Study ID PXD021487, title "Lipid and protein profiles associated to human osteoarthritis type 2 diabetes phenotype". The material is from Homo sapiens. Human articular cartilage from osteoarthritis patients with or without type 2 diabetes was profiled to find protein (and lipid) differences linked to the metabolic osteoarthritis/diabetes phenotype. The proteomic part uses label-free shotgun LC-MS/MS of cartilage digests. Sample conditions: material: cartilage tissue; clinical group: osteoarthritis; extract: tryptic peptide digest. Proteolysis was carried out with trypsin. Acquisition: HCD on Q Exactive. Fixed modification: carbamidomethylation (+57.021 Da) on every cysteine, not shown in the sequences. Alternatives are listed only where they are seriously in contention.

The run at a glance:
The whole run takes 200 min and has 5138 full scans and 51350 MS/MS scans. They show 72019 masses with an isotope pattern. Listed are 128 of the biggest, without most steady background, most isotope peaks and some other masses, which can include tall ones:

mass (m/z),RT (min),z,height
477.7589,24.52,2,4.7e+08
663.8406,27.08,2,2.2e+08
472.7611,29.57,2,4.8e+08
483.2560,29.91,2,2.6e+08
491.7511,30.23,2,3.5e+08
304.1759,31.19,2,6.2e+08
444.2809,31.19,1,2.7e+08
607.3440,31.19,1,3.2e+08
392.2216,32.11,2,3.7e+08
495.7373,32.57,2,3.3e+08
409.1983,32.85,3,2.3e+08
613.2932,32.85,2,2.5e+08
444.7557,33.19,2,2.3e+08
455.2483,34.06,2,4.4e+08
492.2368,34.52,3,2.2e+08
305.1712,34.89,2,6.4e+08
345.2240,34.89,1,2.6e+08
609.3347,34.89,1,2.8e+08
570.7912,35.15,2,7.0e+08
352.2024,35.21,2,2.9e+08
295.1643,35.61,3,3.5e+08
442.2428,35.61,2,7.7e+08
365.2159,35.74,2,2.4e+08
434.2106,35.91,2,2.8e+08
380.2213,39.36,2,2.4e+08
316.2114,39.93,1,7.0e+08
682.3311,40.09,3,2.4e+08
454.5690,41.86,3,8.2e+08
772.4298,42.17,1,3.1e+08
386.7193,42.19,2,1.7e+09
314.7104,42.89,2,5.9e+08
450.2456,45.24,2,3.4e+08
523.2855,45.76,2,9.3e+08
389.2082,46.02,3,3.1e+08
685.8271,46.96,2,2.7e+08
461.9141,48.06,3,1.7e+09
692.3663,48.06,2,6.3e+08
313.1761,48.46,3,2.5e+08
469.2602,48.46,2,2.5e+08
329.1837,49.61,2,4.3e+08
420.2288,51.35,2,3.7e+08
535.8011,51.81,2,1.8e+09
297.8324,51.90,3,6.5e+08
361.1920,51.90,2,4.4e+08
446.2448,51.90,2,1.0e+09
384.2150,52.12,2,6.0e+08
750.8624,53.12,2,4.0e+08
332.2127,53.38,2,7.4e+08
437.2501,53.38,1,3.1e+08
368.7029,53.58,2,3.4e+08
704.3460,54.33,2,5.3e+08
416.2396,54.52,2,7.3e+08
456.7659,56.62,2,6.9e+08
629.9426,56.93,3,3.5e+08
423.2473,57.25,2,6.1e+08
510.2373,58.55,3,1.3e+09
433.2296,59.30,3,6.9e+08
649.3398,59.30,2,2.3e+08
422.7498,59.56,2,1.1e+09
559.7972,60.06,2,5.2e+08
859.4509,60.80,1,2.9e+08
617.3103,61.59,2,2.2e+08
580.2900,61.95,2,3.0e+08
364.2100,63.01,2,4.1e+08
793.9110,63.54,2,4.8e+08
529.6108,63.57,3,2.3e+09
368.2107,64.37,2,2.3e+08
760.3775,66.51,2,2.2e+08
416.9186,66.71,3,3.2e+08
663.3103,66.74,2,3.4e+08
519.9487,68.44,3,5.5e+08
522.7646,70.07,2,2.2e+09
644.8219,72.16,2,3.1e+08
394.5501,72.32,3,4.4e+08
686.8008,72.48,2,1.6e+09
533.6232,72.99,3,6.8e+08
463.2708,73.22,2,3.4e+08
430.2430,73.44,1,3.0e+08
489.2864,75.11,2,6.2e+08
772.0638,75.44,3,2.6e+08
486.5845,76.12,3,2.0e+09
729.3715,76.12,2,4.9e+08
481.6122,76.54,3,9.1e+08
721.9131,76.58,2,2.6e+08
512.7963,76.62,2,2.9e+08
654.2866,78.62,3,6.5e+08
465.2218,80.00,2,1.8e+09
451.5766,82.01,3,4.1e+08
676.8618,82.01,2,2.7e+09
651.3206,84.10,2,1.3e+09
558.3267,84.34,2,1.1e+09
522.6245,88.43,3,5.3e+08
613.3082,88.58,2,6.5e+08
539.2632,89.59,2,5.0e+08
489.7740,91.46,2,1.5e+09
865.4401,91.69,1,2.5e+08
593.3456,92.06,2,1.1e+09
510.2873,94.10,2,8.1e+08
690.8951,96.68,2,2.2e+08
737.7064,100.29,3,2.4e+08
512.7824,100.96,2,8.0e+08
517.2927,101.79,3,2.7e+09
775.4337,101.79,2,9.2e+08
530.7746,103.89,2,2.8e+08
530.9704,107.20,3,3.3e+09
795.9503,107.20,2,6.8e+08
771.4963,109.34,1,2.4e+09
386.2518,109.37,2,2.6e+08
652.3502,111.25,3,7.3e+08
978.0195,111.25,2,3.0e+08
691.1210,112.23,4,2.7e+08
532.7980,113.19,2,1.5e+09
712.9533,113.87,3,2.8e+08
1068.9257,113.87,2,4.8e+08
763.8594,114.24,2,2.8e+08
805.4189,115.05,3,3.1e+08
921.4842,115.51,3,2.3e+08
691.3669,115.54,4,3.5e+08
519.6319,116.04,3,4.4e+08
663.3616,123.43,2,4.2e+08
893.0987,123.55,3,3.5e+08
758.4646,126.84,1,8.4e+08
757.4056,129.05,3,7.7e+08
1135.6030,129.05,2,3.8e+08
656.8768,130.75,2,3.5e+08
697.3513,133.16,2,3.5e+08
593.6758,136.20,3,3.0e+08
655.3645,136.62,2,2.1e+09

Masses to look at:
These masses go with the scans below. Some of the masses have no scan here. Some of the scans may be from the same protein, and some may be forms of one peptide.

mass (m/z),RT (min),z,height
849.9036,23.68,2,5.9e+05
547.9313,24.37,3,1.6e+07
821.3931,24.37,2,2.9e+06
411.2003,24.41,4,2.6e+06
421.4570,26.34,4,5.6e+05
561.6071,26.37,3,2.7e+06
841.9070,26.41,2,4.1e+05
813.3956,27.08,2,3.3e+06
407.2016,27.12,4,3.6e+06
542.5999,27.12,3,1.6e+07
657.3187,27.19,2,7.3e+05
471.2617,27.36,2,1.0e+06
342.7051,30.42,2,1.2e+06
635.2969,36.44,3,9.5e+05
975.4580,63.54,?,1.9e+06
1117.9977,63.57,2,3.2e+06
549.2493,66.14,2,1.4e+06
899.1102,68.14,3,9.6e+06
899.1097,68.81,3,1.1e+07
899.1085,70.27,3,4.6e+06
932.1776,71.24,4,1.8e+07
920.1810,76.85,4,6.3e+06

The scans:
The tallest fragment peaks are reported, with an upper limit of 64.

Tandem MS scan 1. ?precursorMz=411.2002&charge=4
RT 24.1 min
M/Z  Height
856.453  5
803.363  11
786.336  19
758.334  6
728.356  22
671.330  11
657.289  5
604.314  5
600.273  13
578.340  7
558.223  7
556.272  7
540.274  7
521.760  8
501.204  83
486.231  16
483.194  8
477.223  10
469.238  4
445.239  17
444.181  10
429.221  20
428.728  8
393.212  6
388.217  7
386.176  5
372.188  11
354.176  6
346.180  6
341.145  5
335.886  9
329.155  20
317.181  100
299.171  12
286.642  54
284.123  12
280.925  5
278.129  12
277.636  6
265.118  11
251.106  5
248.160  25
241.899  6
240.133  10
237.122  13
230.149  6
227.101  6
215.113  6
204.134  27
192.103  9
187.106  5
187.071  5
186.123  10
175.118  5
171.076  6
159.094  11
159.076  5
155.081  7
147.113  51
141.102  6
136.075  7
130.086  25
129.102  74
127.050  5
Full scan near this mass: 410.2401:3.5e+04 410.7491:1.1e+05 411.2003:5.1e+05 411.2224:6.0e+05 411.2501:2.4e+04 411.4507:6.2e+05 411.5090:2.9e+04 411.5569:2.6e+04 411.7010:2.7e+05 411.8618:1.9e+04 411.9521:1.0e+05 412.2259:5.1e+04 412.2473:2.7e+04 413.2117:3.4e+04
Candidate peptides:
1. GDRGDVGEKGPEGAP[Oxidation]GK (90%)
Source protein: Collagen alpha-1(II) chain (COL2A1, P02458)
Identified fragments:
m/z 129.102: y1-H2O
m/z 130.086: y1-NH3
m/z 147.113: y1
m/z 155.081: internal GP
m/z 159.076: internal GE-CO
m/z 159.094: y3 2+
m/z 171.076: internal P[Oxidation]G
m/z 186.123: y2-H2O
m/z 187.071: internal GE
m/z 187.106: y2-NH3
m/z 204.134: y2
m/z 227.101: internal PE
m/z 251.106: b5 2+
m/z 284.123: internal GPE
m/z 299.171: y3-H2O
m/z 317.181: y3
m/z 329.155: b3
m/z 341.145: internal GPEG
m/z 372.188: internal GEKG
m/z 386.176: b4
m/z 388.217: y4
m/z 428.728: y9 2+
m/z 444.181: internal DRGD
m/z 445.239: y5
m/z 477.223: b10-H2O 2+
m/z 483.194: b5-H2O
m/z 486.231: b10 2+
m/z 501.204: b5
m/z 521.760: y11 2+
m/z 556.272: y6-H2O
m/z 600.273: b6
m/z 657.289: b7
m/z 671.330: y7
m/z 728.356: y8
m/z 786.336: b8
m/z 856.453: y9

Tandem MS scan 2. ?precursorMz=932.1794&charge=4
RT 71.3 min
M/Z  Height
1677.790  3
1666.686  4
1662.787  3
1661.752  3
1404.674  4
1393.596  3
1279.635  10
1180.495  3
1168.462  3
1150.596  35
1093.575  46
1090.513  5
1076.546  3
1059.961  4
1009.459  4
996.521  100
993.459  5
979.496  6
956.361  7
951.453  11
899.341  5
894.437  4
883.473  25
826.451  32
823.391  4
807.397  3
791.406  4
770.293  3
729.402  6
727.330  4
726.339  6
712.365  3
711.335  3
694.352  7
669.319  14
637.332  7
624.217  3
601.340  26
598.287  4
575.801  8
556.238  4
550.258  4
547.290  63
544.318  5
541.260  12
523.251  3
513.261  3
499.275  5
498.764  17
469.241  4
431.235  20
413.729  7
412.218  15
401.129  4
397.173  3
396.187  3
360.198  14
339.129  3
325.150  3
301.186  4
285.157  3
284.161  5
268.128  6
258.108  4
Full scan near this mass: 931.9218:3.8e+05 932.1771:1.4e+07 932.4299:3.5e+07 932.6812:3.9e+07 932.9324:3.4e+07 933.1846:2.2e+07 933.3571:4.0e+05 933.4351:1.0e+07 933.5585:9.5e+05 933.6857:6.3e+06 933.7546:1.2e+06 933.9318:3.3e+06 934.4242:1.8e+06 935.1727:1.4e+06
Candidate peptides:
1. AGEP[Oxidation]GLQGPAGPP[Oxidation]GEKGEP[Oxidation]GDDGP[Oxidation]SGAEGPP[Oxidation]GPQGLAGQR (55%)
2. AGEP[Oxidation]GLQGPAGP[Oxidation]P[Oxidation]GEKGEP[Oxidation]GDDGPSGAEGPP[Oxidation]GPQGLAGQR (10%)
Source protein: Collagen alpha-1(II) chain (COL2A1, P02458), if the peptide is right
Identified fragments (best match):
m/z 258.108: b3
m/z 268.128: internal GPP[Oxidation]
m/z 284.161: internal P[Oxidation]GL
m/z 325.150: internal GPP[Oxidation]G
m/z 360.198: y3
m/z 396.187: internal P[Oxidation]GPQ
m/z 397.173: internal PP[Oxidation]GE
m/z 401.129: internal P[Oxidation]GDD
m/z 412.218: internal P[Oxidation]GLQ
m/z 413.729: y8 2+
m/z 431.235: y4
m/z 469.241: internal P[Oxidation]GLQG
m/z 498.764: y10 2+
m/z 523.251: b6-H2O
m/z 541.260: b6
m/z 544.318: y5
m/z 547.290: y11 2+
m/z 550.258: internal PP[Oxidation]GPQG
m/z 575.801: y12 2+
m/z 601.340: y6
m/z 669.319: b7
m/z 712.365: y7-NH3
m/z 726.339: b8
m/z 729.402: y7
m/z 823.391: b9
m/z 826.451: y8
m/z 883.473: y9
m/z 894.437: b10
m/z 951.453: b11
m/z 979.496: y10-NH3
m/z 996.521: y10
m/z 1059.961: b23 2+
m/z 1076.546: y11-NH3
m/z 1093.575: y11
m/z 1150.596: y12
m/z 1279.635: y13

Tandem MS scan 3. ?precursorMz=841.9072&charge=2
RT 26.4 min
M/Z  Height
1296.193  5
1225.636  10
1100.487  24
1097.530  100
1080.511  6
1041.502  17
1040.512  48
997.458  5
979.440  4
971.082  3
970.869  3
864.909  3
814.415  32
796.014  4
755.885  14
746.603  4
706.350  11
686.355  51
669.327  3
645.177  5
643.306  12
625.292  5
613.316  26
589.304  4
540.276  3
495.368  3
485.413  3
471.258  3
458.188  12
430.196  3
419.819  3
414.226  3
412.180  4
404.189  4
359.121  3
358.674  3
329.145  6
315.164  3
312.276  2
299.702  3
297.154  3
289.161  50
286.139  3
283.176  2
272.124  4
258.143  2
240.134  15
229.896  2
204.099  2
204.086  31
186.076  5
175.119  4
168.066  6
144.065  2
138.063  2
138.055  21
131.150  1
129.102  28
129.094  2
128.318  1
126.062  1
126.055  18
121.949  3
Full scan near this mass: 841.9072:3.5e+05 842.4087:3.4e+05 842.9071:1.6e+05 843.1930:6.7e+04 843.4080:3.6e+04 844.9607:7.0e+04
Candidate peptides:
1. GDVGEKGPEGAPGKDGGR (99%)
Source protein: Collagen alpha-1(II) chain (COL2A1, P02458)
Identified fragments:
m/z 175.119: y1
m/z 240.134: internal EK-H2O
m/z 258.143: internal EK
m/z 272.124: b3
m/z 283.176: internal KGP
m/z 286.139: internal VGE
m/z 289.161: y3
m/z 297.154: internal GEK-H2O
m/z 315.164: internal GEK
m/z 329.145: b4
m/z 404.189: y4
m/z 430.196: a5
m/z 458.188: b5
m/z 589.304: y6
m/z 613.316: y13 2+
m/z 625.292: b7-H2O
m/z 643.306: b7
m/z 669.327: y7-NH3
m/z 686.355: y7
m/z 706.350: y15 2+
m/z 755.885: y16 2+
m/z 814.415: y9
m/z 979.440: b11-H2O
m/z 997.458: b11
m/z 1040.512: y11
m/z 1080.511: y12-NH3
m/z 1097.530: y12
m/z 1225.636: y13

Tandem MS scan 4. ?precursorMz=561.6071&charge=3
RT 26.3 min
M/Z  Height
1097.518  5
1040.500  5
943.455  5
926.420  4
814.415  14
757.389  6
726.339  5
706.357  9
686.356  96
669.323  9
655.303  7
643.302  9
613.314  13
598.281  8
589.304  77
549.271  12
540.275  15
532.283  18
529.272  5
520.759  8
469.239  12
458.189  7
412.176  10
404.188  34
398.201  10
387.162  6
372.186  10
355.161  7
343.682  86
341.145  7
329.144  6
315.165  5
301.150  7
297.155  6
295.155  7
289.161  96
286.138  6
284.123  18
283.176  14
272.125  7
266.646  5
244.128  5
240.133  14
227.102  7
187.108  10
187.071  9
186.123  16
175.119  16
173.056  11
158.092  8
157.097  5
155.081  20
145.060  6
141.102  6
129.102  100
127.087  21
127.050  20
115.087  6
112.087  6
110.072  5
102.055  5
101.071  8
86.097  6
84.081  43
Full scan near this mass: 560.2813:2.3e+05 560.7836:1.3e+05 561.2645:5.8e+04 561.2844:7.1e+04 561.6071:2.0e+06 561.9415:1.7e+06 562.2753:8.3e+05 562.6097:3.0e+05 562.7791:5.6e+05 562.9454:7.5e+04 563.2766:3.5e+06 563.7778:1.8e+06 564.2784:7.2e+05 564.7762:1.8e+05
Same neutral mass as scan 3, in a different charge state and at about the same time. The peaks in common include that scan's y4, y6, y7, y9, y11, y12, y13 2+ and y15 2+.
Candidate peptides:
1. GDVGEKGPEGAPGKDGGR (99%)
Source protein: Collagen alpha-1(II) chain (COL2A1, P02458)
Identified fragments:
m/z 84.081: Imm-K-NH3
m/z 102.055: Imm-E
m/z 112.087: Imm-R-NH3
m/z 127.087: internal GP-CO
m/z 129.102: internal VG-CO
m/z 145.060: a2
m/z 155.081: internal GP
m/z 157.097: internal VG
m/z 158.092: y1-NH3
m/z 173.056: b2
m/z 175.119: y1
m/z 186.123: internal KG
m/z 187.071: internal GE
m/z 227.102: internal PE
m/z 244.128: a3
m/z 266.646: y5 2+
m/z 272.125: b3
m/z 283.176: internal KGP
m/z 284.123: internal GPE
m/z 286.138: internal VGE
m/z 289.161: y3
m/z 295.155: y6 2+
m/z 297.155: internal GEK-H2O
m/z 301.150: a4
m/z 315.165: internal GEK
m/z 329.144: b4
m/z 341.145: internal GPEG
m/z 343.682: y7 2+
m/z 355.161: internal PEGA
m/z 372.186: internal GEKG
m/z 387.162: y4-NH3
m/z 398.201: internal PGKD
m/z 404.188: y4
m/z 458.189: b5
m/z 520.759: y11 2+
m/z 532.283: y5
m/z 549.271: y12 2+
m/z 589.304: y6
m/z 613.314: y13 2+
m/z 643.302: b7
m/z 669.323: y7-NH3
m/z 686.356: y7
m/z 706.357: y15 2+
m/z 726.339: b16 2+
m/z 757.389: y8
m/z 814.415: y9
m/z 926.420: b10
m/z 943.455: y10
m/z 1040.500: y11
m/z 1097.518: y12

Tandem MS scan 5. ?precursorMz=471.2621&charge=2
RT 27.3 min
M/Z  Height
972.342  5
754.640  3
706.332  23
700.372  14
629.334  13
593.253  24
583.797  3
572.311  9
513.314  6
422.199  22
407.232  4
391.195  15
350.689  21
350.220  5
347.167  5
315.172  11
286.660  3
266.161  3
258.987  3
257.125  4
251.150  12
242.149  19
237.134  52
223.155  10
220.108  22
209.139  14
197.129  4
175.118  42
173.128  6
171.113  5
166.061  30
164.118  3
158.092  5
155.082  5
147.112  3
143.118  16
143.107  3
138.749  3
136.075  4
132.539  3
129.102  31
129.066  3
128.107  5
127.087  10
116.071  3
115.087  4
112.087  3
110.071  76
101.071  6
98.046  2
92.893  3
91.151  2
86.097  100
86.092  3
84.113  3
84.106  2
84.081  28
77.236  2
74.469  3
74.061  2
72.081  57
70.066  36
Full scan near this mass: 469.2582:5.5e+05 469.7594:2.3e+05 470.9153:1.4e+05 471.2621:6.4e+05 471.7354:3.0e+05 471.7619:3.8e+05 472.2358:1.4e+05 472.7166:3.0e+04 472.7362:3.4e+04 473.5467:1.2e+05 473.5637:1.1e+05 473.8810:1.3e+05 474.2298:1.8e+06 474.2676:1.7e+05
Candidate peptides:
1. AGIAGPKGDR (99%)
Source protein: Collagen alpha-1(II) chain (COL2A1, P02458)
Identified fragments:
m/z 70.066: Imm-P
m/z 84.081: Imm-K-NH3
m/z 86.097: Imm-L/I
m/z 101.071: a2
m/z 112.087: Imm-R-NH3
m/z 129.066: b2
m/z 158.092: y1-NH3
m/z 175.118: y1
m/z 242.149: b3
m/z 286.660: y5 2+
m/z 315.172: y6 2+
m/z 347.167: y3
m/z 350.689: y7 2+
m/z 407.232: y8 2+
m/z 572.311: y5
m/z 629.334: y6
m/z 700.372: y7

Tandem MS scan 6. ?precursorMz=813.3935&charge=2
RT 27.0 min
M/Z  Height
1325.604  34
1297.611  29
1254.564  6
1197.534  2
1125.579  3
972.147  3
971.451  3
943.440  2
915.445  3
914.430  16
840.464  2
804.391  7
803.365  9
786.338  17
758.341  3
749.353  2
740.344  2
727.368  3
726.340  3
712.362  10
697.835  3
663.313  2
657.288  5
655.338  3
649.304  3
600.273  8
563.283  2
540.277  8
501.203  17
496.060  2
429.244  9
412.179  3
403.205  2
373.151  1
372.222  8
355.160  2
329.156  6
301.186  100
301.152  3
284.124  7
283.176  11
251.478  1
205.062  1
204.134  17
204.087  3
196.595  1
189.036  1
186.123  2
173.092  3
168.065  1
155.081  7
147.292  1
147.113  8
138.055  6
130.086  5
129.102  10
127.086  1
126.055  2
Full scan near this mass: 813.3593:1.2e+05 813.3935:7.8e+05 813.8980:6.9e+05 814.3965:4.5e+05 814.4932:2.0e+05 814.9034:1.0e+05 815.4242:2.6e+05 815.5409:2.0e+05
Against scan 1, the neutral mass is about 16.00 Da lighter. Recurring here: that scan's b3, b5, b6, b7, b8, y1 and y2. Moved by the same mass: that scan's y3 to 301.186, y4 to 372.222, y5 to 429.244, y7 to 655.338, y8 to 712.362.
Candidate peptides:
1. GDRGDVGEKGPEGAPGK (99%)
Source protein: Collagen alpha-1(II) chain (COL2A1, P02458)
Identified fragments:
m/z 127.086: internal GP-CO
m/z 129.102: y1-H2O
m/z 130.086: y1-NH3
m/z 147.113: y1
m/z 155.081: internal GP
m/z 186.123: y2-H2O
m/z 204.134: y2
m/z 283.176: y3-H2O
m/z 284.124: internal GPE
m/z 301.186: y3
m/z 329.156: b3
m/z 355.160: internal PEGA
m/z 372.222: y4
m/z 429.244: y5
m/z 501.203: b5
m/z 540.277: y6-H2O
m/z 600.273: b6
m/z 655.338: y7
m/z 657.288: b7
m/z 663.313: b14 2+
m/z 712.362: y8
m/z 727.368: y15 2+
m/z 740.344: b16 2+
m/z 758.341: a8
m/z 786.338: b8
m/z 804.391: p-H2O 2+
m/z 840.464: y9
m/z 914.430: b9
m/z 971.451: b10
m/z 1125.579: y12
m/z 1197.534: b12
m/z 1254.564: b13
m/z 1297.611: a14
m/z 1325.604: b14

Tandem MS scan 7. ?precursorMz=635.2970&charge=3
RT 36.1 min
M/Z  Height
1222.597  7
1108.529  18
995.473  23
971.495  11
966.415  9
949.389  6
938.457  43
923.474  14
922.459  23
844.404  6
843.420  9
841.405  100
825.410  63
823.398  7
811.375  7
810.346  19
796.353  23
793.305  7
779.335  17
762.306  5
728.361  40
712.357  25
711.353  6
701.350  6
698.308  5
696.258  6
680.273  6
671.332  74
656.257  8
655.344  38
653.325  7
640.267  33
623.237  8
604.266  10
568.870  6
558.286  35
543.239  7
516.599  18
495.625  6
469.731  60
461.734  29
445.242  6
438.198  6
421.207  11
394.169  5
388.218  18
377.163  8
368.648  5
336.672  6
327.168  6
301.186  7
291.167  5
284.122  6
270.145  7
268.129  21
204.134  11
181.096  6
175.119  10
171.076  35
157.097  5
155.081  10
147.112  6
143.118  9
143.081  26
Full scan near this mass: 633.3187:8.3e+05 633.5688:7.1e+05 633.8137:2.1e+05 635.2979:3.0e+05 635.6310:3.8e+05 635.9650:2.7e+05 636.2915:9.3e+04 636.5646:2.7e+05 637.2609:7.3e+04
Candidate peptides:
1. VGPP[Oxidation]GSNGNP[Oxidation]GPP[Oxidation]GP[Oxidation]P[Oxidation]GPSGK (55%)
2. VGP[Oxidation]PGSNGNP[Oxidation]GPP[Oxidation]GP[Oxidation]P[Oxidation]GPSGK (15%)
Source protein: Collagen alpha-1(II) chain (COL2A1, P02458), if the peptide is right
Identified fragments (best match):
m/z 143.081: internal P[Oxidation]G-CO
m/z 147.112: y1
m/z 155.081: internal GP
m/z 157.097: b2
m/z 171.076: internal P[Oxidation]G
m/z 204.134: y2
m/z 268.129: internal GPP[Oxidation]
m/z 284.122: internal P[Oxidation]GP[Oxidation]
m/z 291.167: y3
m/z 327.168: y7-H2O 2+
m/z 388.218: y4
m/z 421.207: y9 2+
m/z 438.198: internal P[Oxidation]GPP[Oxidation]G
m/z 445.242: y5
m/z 469.731: y10 2+
m/z 558.286: y6
m/z 653.325: y7-H2O
m/z 671.332: y7
m/z 728.361: y8
m/z 779.335: b9-NH3
m/z 796.353: b9
m/z 823.398: y9-H2O
m/z 841.405: y9
m/z 938.457: y10
m/z 949.389: b11-NH3
m/z 966.415: b11
m/z 995.473: y11
m/z 1108.529: y12

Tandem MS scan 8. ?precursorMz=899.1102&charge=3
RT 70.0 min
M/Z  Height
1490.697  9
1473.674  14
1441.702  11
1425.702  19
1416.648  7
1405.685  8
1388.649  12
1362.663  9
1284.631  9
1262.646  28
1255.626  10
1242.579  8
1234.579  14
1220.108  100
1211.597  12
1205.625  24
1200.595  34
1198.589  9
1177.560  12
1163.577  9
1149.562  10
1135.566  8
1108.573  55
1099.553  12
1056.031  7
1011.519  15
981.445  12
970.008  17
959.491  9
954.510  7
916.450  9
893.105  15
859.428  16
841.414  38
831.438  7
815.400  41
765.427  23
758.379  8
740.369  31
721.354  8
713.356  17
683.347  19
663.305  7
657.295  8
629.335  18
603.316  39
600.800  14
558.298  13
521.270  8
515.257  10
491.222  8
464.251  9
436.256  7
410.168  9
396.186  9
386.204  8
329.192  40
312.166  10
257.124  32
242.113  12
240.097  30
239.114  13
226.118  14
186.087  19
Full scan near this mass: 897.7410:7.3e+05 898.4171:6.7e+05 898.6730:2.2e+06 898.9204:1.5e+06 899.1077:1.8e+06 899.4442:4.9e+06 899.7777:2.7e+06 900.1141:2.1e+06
Candidate peptides:
1. QGAP[Oxidation]GASGDRGPP[Oxidation]GPVGPPGLTGPAGEPGR (65%)
Source protein: Collagen alpha-1(II) chain (COL2A1, P02458), if the peptide is right
Identified fragments:
m/z 186.087: b2
m/z 226.118: internal GPA
m/z 239.114: b3-H2O
m/z 240.097: b3-NH3
m/z 242.113: internal GAP[Oxidation]
m/z 257.124: b3
m/z 312.166: y3-NH3
m/z 329.192: y3
m/z 410.168: b5-NH3
m/z 464.251: internal PP[Oxidation]GPV
m/z 515.257: y5
m/z 521.270: internal PP[Oxidation]GPVG
m/z 603.316: y13 2+
m/z 683.347: y7
m/z 740.369: y8
m/z 841.414: y9
m/z 893.105: p-H2O 3+
m/z 970.008: y21 2+
m/z 1011.519: y11
m/z 1056.031: y23 2+
m/z 1099.553: y24 2+
m/z 1108.573: y12
m/z 1163.577: y26 2+
m/z 1205.625: y13
m/z 1211.597: y27-NH3 2+
m/z 1220.108: y27 2+
m/z 1255.626: y28 2+
m/z 1262.646: y14
m/z 1416.648: b16-NH3
m/z 1473.674: b17-NH3
m/z 1490.697: b17

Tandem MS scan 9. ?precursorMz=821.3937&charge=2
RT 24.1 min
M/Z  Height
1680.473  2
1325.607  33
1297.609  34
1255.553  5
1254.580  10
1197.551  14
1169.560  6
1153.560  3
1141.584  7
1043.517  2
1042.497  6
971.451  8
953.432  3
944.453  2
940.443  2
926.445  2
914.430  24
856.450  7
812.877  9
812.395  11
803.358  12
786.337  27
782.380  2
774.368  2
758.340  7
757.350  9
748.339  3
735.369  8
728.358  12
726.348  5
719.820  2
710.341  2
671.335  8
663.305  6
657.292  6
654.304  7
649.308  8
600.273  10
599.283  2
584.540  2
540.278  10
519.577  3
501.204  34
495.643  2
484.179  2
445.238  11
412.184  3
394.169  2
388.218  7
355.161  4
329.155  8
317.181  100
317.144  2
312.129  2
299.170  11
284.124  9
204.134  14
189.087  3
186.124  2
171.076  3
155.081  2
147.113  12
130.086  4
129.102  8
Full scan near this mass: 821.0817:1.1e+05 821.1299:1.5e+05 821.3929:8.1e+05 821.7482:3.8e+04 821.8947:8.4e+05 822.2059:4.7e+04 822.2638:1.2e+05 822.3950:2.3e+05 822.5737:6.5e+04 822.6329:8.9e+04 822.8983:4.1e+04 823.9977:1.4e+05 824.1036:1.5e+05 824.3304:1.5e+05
The same neutral mass as scan 1, at another charge and at about the same time. The peaks in common include that scan's y1, y2, y3, y4, y5, y7, y8 and y9.
Candidate peptides:
1. GDRGDVGEKGPEGAP[Oxidation]GK (90%)
Source protein: Collagen alpha-1(II) chain (COL2A1, P02458)
Identified fragments:
m/z 129.102: y1-H2O
m/z 130.086: y1-NH3
m/z 147.113: y1
m/z 155.081: internal GP
m/z 171.076: internal P[Oxidation]G
m/z 186.124: y2-H2O
m/z 204.134: y2
m/z 284.124: internal GPE
m/z 299.170: y3-H2O
m/z 312.129: b3-NH3
m/z 317.181: y3
m/z 329.155: b3
m/z 355.161: internal PEGA
m/z 388.218: y4
m/z 445.238: y5
m/z 484.179: b5-NH3
m/z 501.204: b5
m/z 599.283: b12 2+
m/z 600.273: b6
m/z 654.304: y7-NH3
m/z 657.292: b7
m/z 663.305: b14 2+
m/z 671.335: y7
m/z 710.341: y8-H2O
m/z 728.358: y8
m/z 735.369: y15 2+
m/z 748.339: b16 2+
m/z 758.340: a8
m/z 786.337: b8
m/z 812.395: p-H2O 2+
m/z 812.877: p-NH3 2+
m/z 856.450: y9
m/z 914.430: b9
m/z 953.432: b10-H2O
m/z 971.451: b10
m/z 1141.584: y12
m/z 1197.551: b12
m/z 1254.580: b13
m/z 1297.609: a14
m/z 1325.607: b14

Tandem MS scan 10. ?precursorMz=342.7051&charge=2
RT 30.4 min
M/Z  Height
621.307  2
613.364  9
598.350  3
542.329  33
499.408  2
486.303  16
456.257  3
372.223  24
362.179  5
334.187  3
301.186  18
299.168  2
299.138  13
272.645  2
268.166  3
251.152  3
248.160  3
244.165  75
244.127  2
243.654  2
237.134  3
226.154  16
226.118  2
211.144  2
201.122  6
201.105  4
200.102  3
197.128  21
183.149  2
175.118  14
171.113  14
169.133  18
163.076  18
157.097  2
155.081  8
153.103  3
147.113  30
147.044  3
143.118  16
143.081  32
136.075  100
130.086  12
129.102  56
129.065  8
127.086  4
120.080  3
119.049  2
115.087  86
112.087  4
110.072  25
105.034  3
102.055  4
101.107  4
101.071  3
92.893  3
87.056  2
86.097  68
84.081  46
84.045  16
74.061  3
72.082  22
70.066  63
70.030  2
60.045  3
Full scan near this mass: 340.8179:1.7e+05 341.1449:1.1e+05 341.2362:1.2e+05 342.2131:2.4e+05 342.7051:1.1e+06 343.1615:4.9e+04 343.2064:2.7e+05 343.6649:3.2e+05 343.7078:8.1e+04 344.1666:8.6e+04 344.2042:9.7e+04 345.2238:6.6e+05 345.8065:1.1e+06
Candidate peptides:
1. AAGIAGPK (99%)
Source protein: Collagen alpha-1(II) chain (COL2A1, P02458)
Identified fragments:
m/z 70.066: Imm-P
m/z 84.081: Imm-K-NH3
m/z 86.097: Imm-L/I
m/z 101.071: internal AG-CO
m/z 101.107: Imm-K
m/z 115.087: a2
m/z 127.086: internal GP-CO
m/z 129.065: internal AG
m/z 129.102: y1-H2O
m/z 130.086: y1-NH3
m/z 143.081: b2
m/z 143.118: internal GI-CO
m/z 147.113: y1
m/z 155.081: internal GP
m/z 171.113: internal GI
m/z 200.102: b3
m/z 226.118: internal AGP
m/z 226.154: y2-H2O
m/z 244.165: y2
m/z 301.186: y3
m/z 372.223: y4
m/z 542.329: y6
m/z 613.364: y7

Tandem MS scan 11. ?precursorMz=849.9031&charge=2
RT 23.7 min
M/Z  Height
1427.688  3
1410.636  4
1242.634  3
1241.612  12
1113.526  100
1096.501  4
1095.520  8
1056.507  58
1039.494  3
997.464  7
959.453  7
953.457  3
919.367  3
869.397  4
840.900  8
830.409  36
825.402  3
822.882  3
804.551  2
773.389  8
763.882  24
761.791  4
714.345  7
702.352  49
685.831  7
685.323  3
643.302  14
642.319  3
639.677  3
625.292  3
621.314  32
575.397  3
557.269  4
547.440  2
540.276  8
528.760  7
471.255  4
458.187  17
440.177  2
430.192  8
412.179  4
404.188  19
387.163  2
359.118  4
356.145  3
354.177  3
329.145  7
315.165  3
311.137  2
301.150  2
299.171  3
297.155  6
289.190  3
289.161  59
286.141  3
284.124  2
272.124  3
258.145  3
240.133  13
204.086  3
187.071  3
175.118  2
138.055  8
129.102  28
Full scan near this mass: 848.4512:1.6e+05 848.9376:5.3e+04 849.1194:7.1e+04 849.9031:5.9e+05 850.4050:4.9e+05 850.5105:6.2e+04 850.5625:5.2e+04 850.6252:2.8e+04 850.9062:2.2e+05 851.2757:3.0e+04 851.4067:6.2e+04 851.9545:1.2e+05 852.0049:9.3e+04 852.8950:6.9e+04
Relative to scan 3, this peptide measures about 15.99 Da heavier. Recurring here: scan 3's b3, b4, b5, b7, b11, y1, y3 and y4. Shifted by that mass: that scan's y7 to 702.352, y9 to 830.409, y11 to 1056.507, y12 to 1113.526, y13 to 1241.612.
Candidate peptides:
1. GDVGEKGPEGAP[Oxidation]GKDGGR (70%)
Source protein: Collagen alpha-1(II) chain (COL2A1, P02458), if the peptide is right
Identified fragments:
m/z 175.118: y1
m/z 187.071: internal GE
m/z 240.133: internal EK-H2O
m/z 258.145: internal EK
m/z 272.124: b3
m/z 284.124: internal GPE
m/z 286.141: internal VGE
m/z 289.161: y3
m/z 297.155: internal GEK-H2O
m/z 299.171: internal P[Oxidation]GK
m/z 301.150: a4
m/z 311.137: b4-H2O
m/z 315.165: internal GEK
m/z 329.145: b4
m/z 387.163: y4-NH3
m/z 404.188: y4
m/z 430.192: a5
m/z 440.177: b5-H2O
m/z 458.187: b5
m/z 528.760: y11 2+
m/z 557.269: y12 2+
m/z 621.314: y13 2+
m/z 625.292: b7-H2O
m/z 643.302: b7
m/z 685.323: y7-NH3
m/z 685.831: y14 2+
m/z 702.352: y7
m/z 714.345: y15 2+
m/z 763.882: y16 2+
m/z 773.389: y8
m/z 830.409: y9
m/z 840.900: p-H2O 2+
m/z 869.397: b9
m/z 959.453: y10
m/z 997.464: b11
m/z 1056.507: y11
m/z 1095.520: y12-H2O
m/z 1096.501: y12-NH3
m/z 1113.526: y12
m/z 1241.612: y13
m/z 1410.636: b15
m/z 1427.688: y15

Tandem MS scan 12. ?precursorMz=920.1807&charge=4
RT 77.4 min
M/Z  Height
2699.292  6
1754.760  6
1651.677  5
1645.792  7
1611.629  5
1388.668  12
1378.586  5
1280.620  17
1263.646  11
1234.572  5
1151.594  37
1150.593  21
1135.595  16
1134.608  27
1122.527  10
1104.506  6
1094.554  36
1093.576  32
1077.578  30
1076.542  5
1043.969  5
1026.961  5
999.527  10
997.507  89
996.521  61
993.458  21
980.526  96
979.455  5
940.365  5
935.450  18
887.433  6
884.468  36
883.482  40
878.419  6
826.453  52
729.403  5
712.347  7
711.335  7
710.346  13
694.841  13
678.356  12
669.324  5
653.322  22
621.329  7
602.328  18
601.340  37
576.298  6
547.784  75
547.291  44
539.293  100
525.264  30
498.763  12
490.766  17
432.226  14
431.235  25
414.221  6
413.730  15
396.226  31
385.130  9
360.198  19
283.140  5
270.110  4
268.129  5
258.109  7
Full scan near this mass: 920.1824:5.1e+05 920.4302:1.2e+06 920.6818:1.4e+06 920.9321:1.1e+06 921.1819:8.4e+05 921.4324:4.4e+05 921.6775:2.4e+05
Candidate peptides:
1. AGEPGLQGPAGPP[Oxidation]GEKGEPGDDGPSGAEGPP[Oxidation]GPQGLAGQR (20%)
2. AGEPGLQGPAGPP[Oxidation]GEKGEP[Oxidation]GDDGPSGAEGPPGPQGLAGQR (10%)
Source protein: Collagen alpha-1(II) chain (COL2A1, P02458), if the peptide is right
Identified fragments (best match):
m/z 258.109: b3
m/z 268.129: internal GPP[Oxidation]
m/z 270.110: internal PGD
m/z 283.140: internal QGP
m/z 360.198: y3
m/z 396.226: internal PGLQ
m/z 413.730: y8 2+
m/z 431.235: y4
m/z 498.763: y10 2+
m/z 525.264: b6
m/z 547.291: y11 2+
m/z 601.340: y6
m/z 653.322: b7
m/z 710.346: b8
m/z 729.403: y7
m/z 826.453: y8
m/z 883.482: y9
m/z 935.450: b11
m/z 996.521: y10
m/z 1043.969: b23 2+
m/z 1076.542: y11-NH3
m/z 1093.576: y11
m/z 1150.593: y12
m/z 1645.792: b18

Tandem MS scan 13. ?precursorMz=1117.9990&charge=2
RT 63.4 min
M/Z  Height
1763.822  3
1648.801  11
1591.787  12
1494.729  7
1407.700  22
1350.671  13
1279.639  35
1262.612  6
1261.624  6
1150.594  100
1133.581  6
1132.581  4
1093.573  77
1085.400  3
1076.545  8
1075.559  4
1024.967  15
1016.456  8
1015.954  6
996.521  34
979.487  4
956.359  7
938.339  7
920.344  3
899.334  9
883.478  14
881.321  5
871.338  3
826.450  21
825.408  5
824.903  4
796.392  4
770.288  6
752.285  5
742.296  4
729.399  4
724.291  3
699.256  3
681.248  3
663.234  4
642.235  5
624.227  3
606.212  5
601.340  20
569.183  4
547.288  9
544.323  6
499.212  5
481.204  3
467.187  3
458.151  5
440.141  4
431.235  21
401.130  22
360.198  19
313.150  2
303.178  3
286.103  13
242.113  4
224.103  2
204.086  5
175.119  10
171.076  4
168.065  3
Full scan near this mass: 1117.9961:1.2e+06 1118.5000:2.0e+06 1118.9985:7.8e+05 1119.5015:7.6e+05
Candidate peptides:
1. GEP[Oxidation]GDDGPSGAEGPP[Oxidation]GPQGLAGQR (70%)
Source protein: Collagen alpha-1(II) chain (COL2A1, P02458), if the peptide is right
Identified fragments:
m/z 171.076: internal P[Oxidation]G
m/z 175.119: y1
m/z 224.103: internal GPS-H2O
m/z 242.113: internal GPS
m/z 286.103: internal P[Oxidation]GD
m/z 303.178: y2
m/z 313.150: internal PSGA
m/z 360.198: y3
m/z 401.130: internal P[Oxidation]GDD
m/z 431.235: y4
m/z 458.151: internal P[Oxidation]GDDG
m/z 499.212: internal PSGAEG
m/z 544.323: y5
m/z 569.183: b6-H2O
m/z 601.340: y6
m/z 729.399: y7
m/z 796.392: y17 2+
m/z 824.903: y18 2+
m/z 825.408: y18 2+ isotope
m/z 826.450: y8
m/z 883.478: y9
m/z 938.339: b11-H2O
m/z 956.359: b11
m/z 979.487: y10-NH3
m/z 996.521: y10
m/z 1015.954: y22-H2O 2+
m/z 1016.456: y22-NH3 2+
m/z 1024.967: y22 2+
m/z 1076.545: y11-NH3
m/z 1085.400: b12
m/z 1093.573: y11
m/z 1150.594: y12
m/z 1261.624: y13-H2O
m/z 1262.612: y13-NH3
m/z 1279.639: y13
m/z 1350.671: y14
m/z 1407.700: y15
m/z 1494.729: y16
m/z 1591.787: y17
m/z 1648.801: y18
m/z 1763.822: y19

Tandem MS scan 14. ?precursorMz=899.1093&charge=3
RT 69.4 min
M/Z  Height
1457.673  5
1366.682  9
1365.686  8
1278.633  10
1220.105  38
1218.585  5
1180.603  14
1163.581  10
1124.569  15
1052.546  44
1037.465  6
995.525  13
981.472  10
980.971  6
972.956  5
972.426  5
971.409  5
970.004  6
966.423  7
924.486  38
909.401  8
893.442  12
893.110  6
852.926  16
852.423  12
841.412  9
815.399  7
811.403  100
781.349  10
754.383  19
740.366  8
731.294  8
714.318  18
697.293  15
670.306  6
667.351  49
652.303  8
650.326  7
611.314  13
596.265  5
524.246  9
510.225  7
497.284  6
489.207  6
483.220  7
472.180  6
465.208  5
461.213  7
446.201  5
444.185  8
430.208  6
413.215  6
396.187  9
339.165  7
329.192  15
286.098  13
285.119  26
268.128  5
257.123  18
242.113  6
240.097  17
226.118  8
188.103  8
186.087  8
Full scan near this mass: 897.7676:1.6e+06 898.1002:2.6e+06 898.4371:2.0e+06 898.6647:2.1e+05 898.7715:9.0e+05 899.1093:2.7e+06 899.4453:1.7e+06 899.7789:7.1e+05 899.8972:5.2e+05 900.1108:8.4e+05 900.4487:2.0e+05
Candidate peptides:
1. QGAP[Oxidation]GASGDRGPPGPVGPP[Oxidation]GLTGPAGEPGR (30%)
2. QGAPGASGDRGPP[Oxidation]GPVGPP[Oxidation]GLTGPAGEPGR (10%)
Source protein: Collagen alpha-1(II) chain (COL2A1, P02458), if the peptide is right
Identified fragments (best match):
m/z 186.087: b2
m/z 226.118: internal GPA
m/z 240.097: b3-NH3
m/z 242.113: internal GAP[Oxidation]
m/z 257.123: b3
m/z 268.128: internal GPP[Oxidation]
m/z 329.192: y3
m/z 611.314: y13 2+
m/z 740.366: y8
m/z 841.412: y9
m/z 893.110: p-H2O 3+
m/z 893.442: p-NH3 3+
m/z 970.004: y21 2+
m/z 1124.569: y12
m/z 1163.581: y26 2+
m/z 1220.105: y27 2+
m/z 1278.633: y14
m/z 1457.673: b17-NH3

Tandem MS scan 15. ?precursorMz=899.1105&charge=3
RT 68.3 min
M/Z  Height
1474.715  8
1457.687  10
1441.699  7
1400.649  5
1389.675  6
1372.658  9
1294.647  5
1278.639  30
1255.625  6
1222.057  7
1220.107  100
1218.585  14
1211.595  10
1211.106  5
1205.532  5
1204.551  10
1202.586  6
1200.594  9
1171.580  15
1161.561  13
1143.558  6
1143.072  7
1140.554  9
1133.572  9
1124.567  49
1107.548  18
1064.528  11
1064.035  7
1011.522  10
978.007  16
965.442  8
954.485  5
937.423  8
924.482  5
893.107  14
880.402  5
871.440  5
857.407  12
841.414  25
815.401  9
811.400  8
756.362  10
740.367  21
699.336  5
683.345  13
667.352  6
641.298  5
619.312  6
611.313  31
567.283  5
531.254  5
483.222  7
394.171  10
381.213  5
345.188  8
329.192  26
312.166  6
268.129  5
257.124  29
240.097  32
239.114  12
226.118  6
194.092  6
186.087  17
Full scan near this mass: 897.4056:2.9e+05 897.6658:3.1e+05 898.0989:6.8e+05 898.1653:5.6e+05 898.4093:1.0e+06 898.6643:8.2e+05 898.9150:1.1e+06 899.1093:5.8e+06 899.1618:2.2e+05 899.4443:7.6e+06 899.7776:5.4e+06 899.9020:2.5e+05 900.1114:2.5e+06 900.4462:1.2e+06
Candidate peptides: unknown

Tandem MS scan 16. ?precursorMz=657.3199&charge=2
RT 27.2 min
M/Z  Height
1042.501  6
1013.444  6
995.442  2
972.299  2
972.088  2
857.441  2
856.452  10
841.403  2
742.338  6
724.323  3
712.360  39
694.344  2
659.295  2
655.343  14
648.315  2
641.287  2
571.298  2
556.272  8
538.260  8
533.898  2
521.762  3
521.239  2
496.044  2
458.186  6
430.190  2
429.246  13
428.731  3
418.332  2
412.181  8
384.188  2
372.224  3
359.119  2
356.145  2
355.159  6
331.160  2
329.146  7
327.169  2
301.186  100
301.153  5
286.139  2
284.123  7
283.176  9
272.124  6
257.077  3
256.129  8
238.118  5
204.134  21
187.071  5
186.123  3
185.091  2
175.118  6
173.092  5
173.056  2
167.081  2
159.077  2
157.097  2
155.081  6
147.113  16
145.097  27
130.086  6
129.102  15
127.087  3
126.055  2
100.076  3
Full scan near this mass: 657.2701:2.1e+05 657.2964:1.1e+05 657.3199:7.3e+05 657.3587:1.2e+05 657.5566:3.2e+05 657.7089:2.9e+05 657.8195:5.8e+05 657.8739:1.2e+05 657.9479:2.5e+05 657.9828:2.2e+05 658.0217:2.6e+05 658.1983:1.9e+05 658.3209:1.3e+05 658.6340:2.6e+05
Candidate peptides: no reliable match

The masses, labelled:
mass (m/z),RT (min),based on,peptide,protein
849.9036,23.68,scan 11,GDVGEKGPEGAP[Oxidation]GKDGGR (uncertain),"COL2A1, if the peptide is right"
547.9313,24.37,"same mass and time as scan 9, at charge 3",GDRGDVGEKGPEGAP[Oxidation]GK,COL2A1
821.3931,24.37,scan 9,GDRGDVGEKGPEGAP[Oxidation]GK,COL2A1
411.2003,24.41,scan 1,GDRGDVGEKGPEGAP[Oxidation]GK,COL2A1
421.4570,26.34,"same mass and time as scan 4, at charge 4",GDVGEKGPEGAPGKDGGR,COL2A1
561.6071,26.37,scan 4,GDVGEKGPEGAPGKDGGR,COL2A1
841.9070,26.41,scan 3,GDVGEKGPEGAPGKDGGR,COL2A1
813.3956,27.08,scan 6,GDRGDVGEKGPEGAPGK,COL2A1
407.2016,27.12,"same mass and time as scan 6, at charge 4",GDRGDVGEKGPEGAPGK,COL2A1
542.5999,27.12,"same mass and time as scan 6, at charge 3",GDRGDVGEKGPEGAPGK,COL2A1
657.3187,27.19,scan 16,unassigned,-
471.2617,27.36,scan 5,AGIAGPKGDR,COL2A1
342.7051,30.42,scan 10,AAGIAGPK,COL2A1
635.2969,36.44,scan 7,VGPP[Oxidation]GSNGNP[Oxidation]GPP[Oxidation]GP[Oxidation]P[Oxidation]GPSGK (uncertain),"COL2A1, if the peptide is right"
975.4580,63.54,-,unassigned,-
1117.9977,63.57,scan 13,GEP[Oxidation]GDDGPSGAEGPP[Oxidation]GPQGLAGQR (uncertain),"COL2A1, if the peptide is right"
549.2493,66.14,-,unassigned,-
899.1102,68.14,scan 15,unassigned,-
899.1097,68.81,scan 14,QGAP[Oxidation]GASGDRGPPGPVGPP[Oxidation]GLTGPAGEPGR (only a guess),"COL2A1, if the peptide is right"
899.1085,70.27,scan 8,QGAP[Oxidation]GASGDRGPP[Oxidation]GPVGPPGLTGPAGEPGR (uncertain),"COL2A1, if the peptide is right"
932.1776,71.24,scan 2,AGEP[Oxidation]GLQGPAGPP[Oxidation]GEKGEP[Oxidation]GDDGP[Oxidation]SGAEGPP[Oxidation]GPQGLAGQR (uncertain),"COL2A1, if the peptide is right"
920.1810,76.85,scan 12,AGEPGLQGPAGPP[Oxidation]GEKGEPGDDGPSGAEGPP[Oxidation]GPQGLAGQR (only a guess),"COL2A1, if the peptide is right"

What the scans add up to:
- Scans 1, 3, 4, 5, 6, 9 and 10: 4 peptides of Collagen alpha-1(II) chain (COL2A1, P02458). These scans cover residues 757-785 of its 1487 residues. Scans 2, 7, 8, 11, 12, 13 and 14 may belong here too.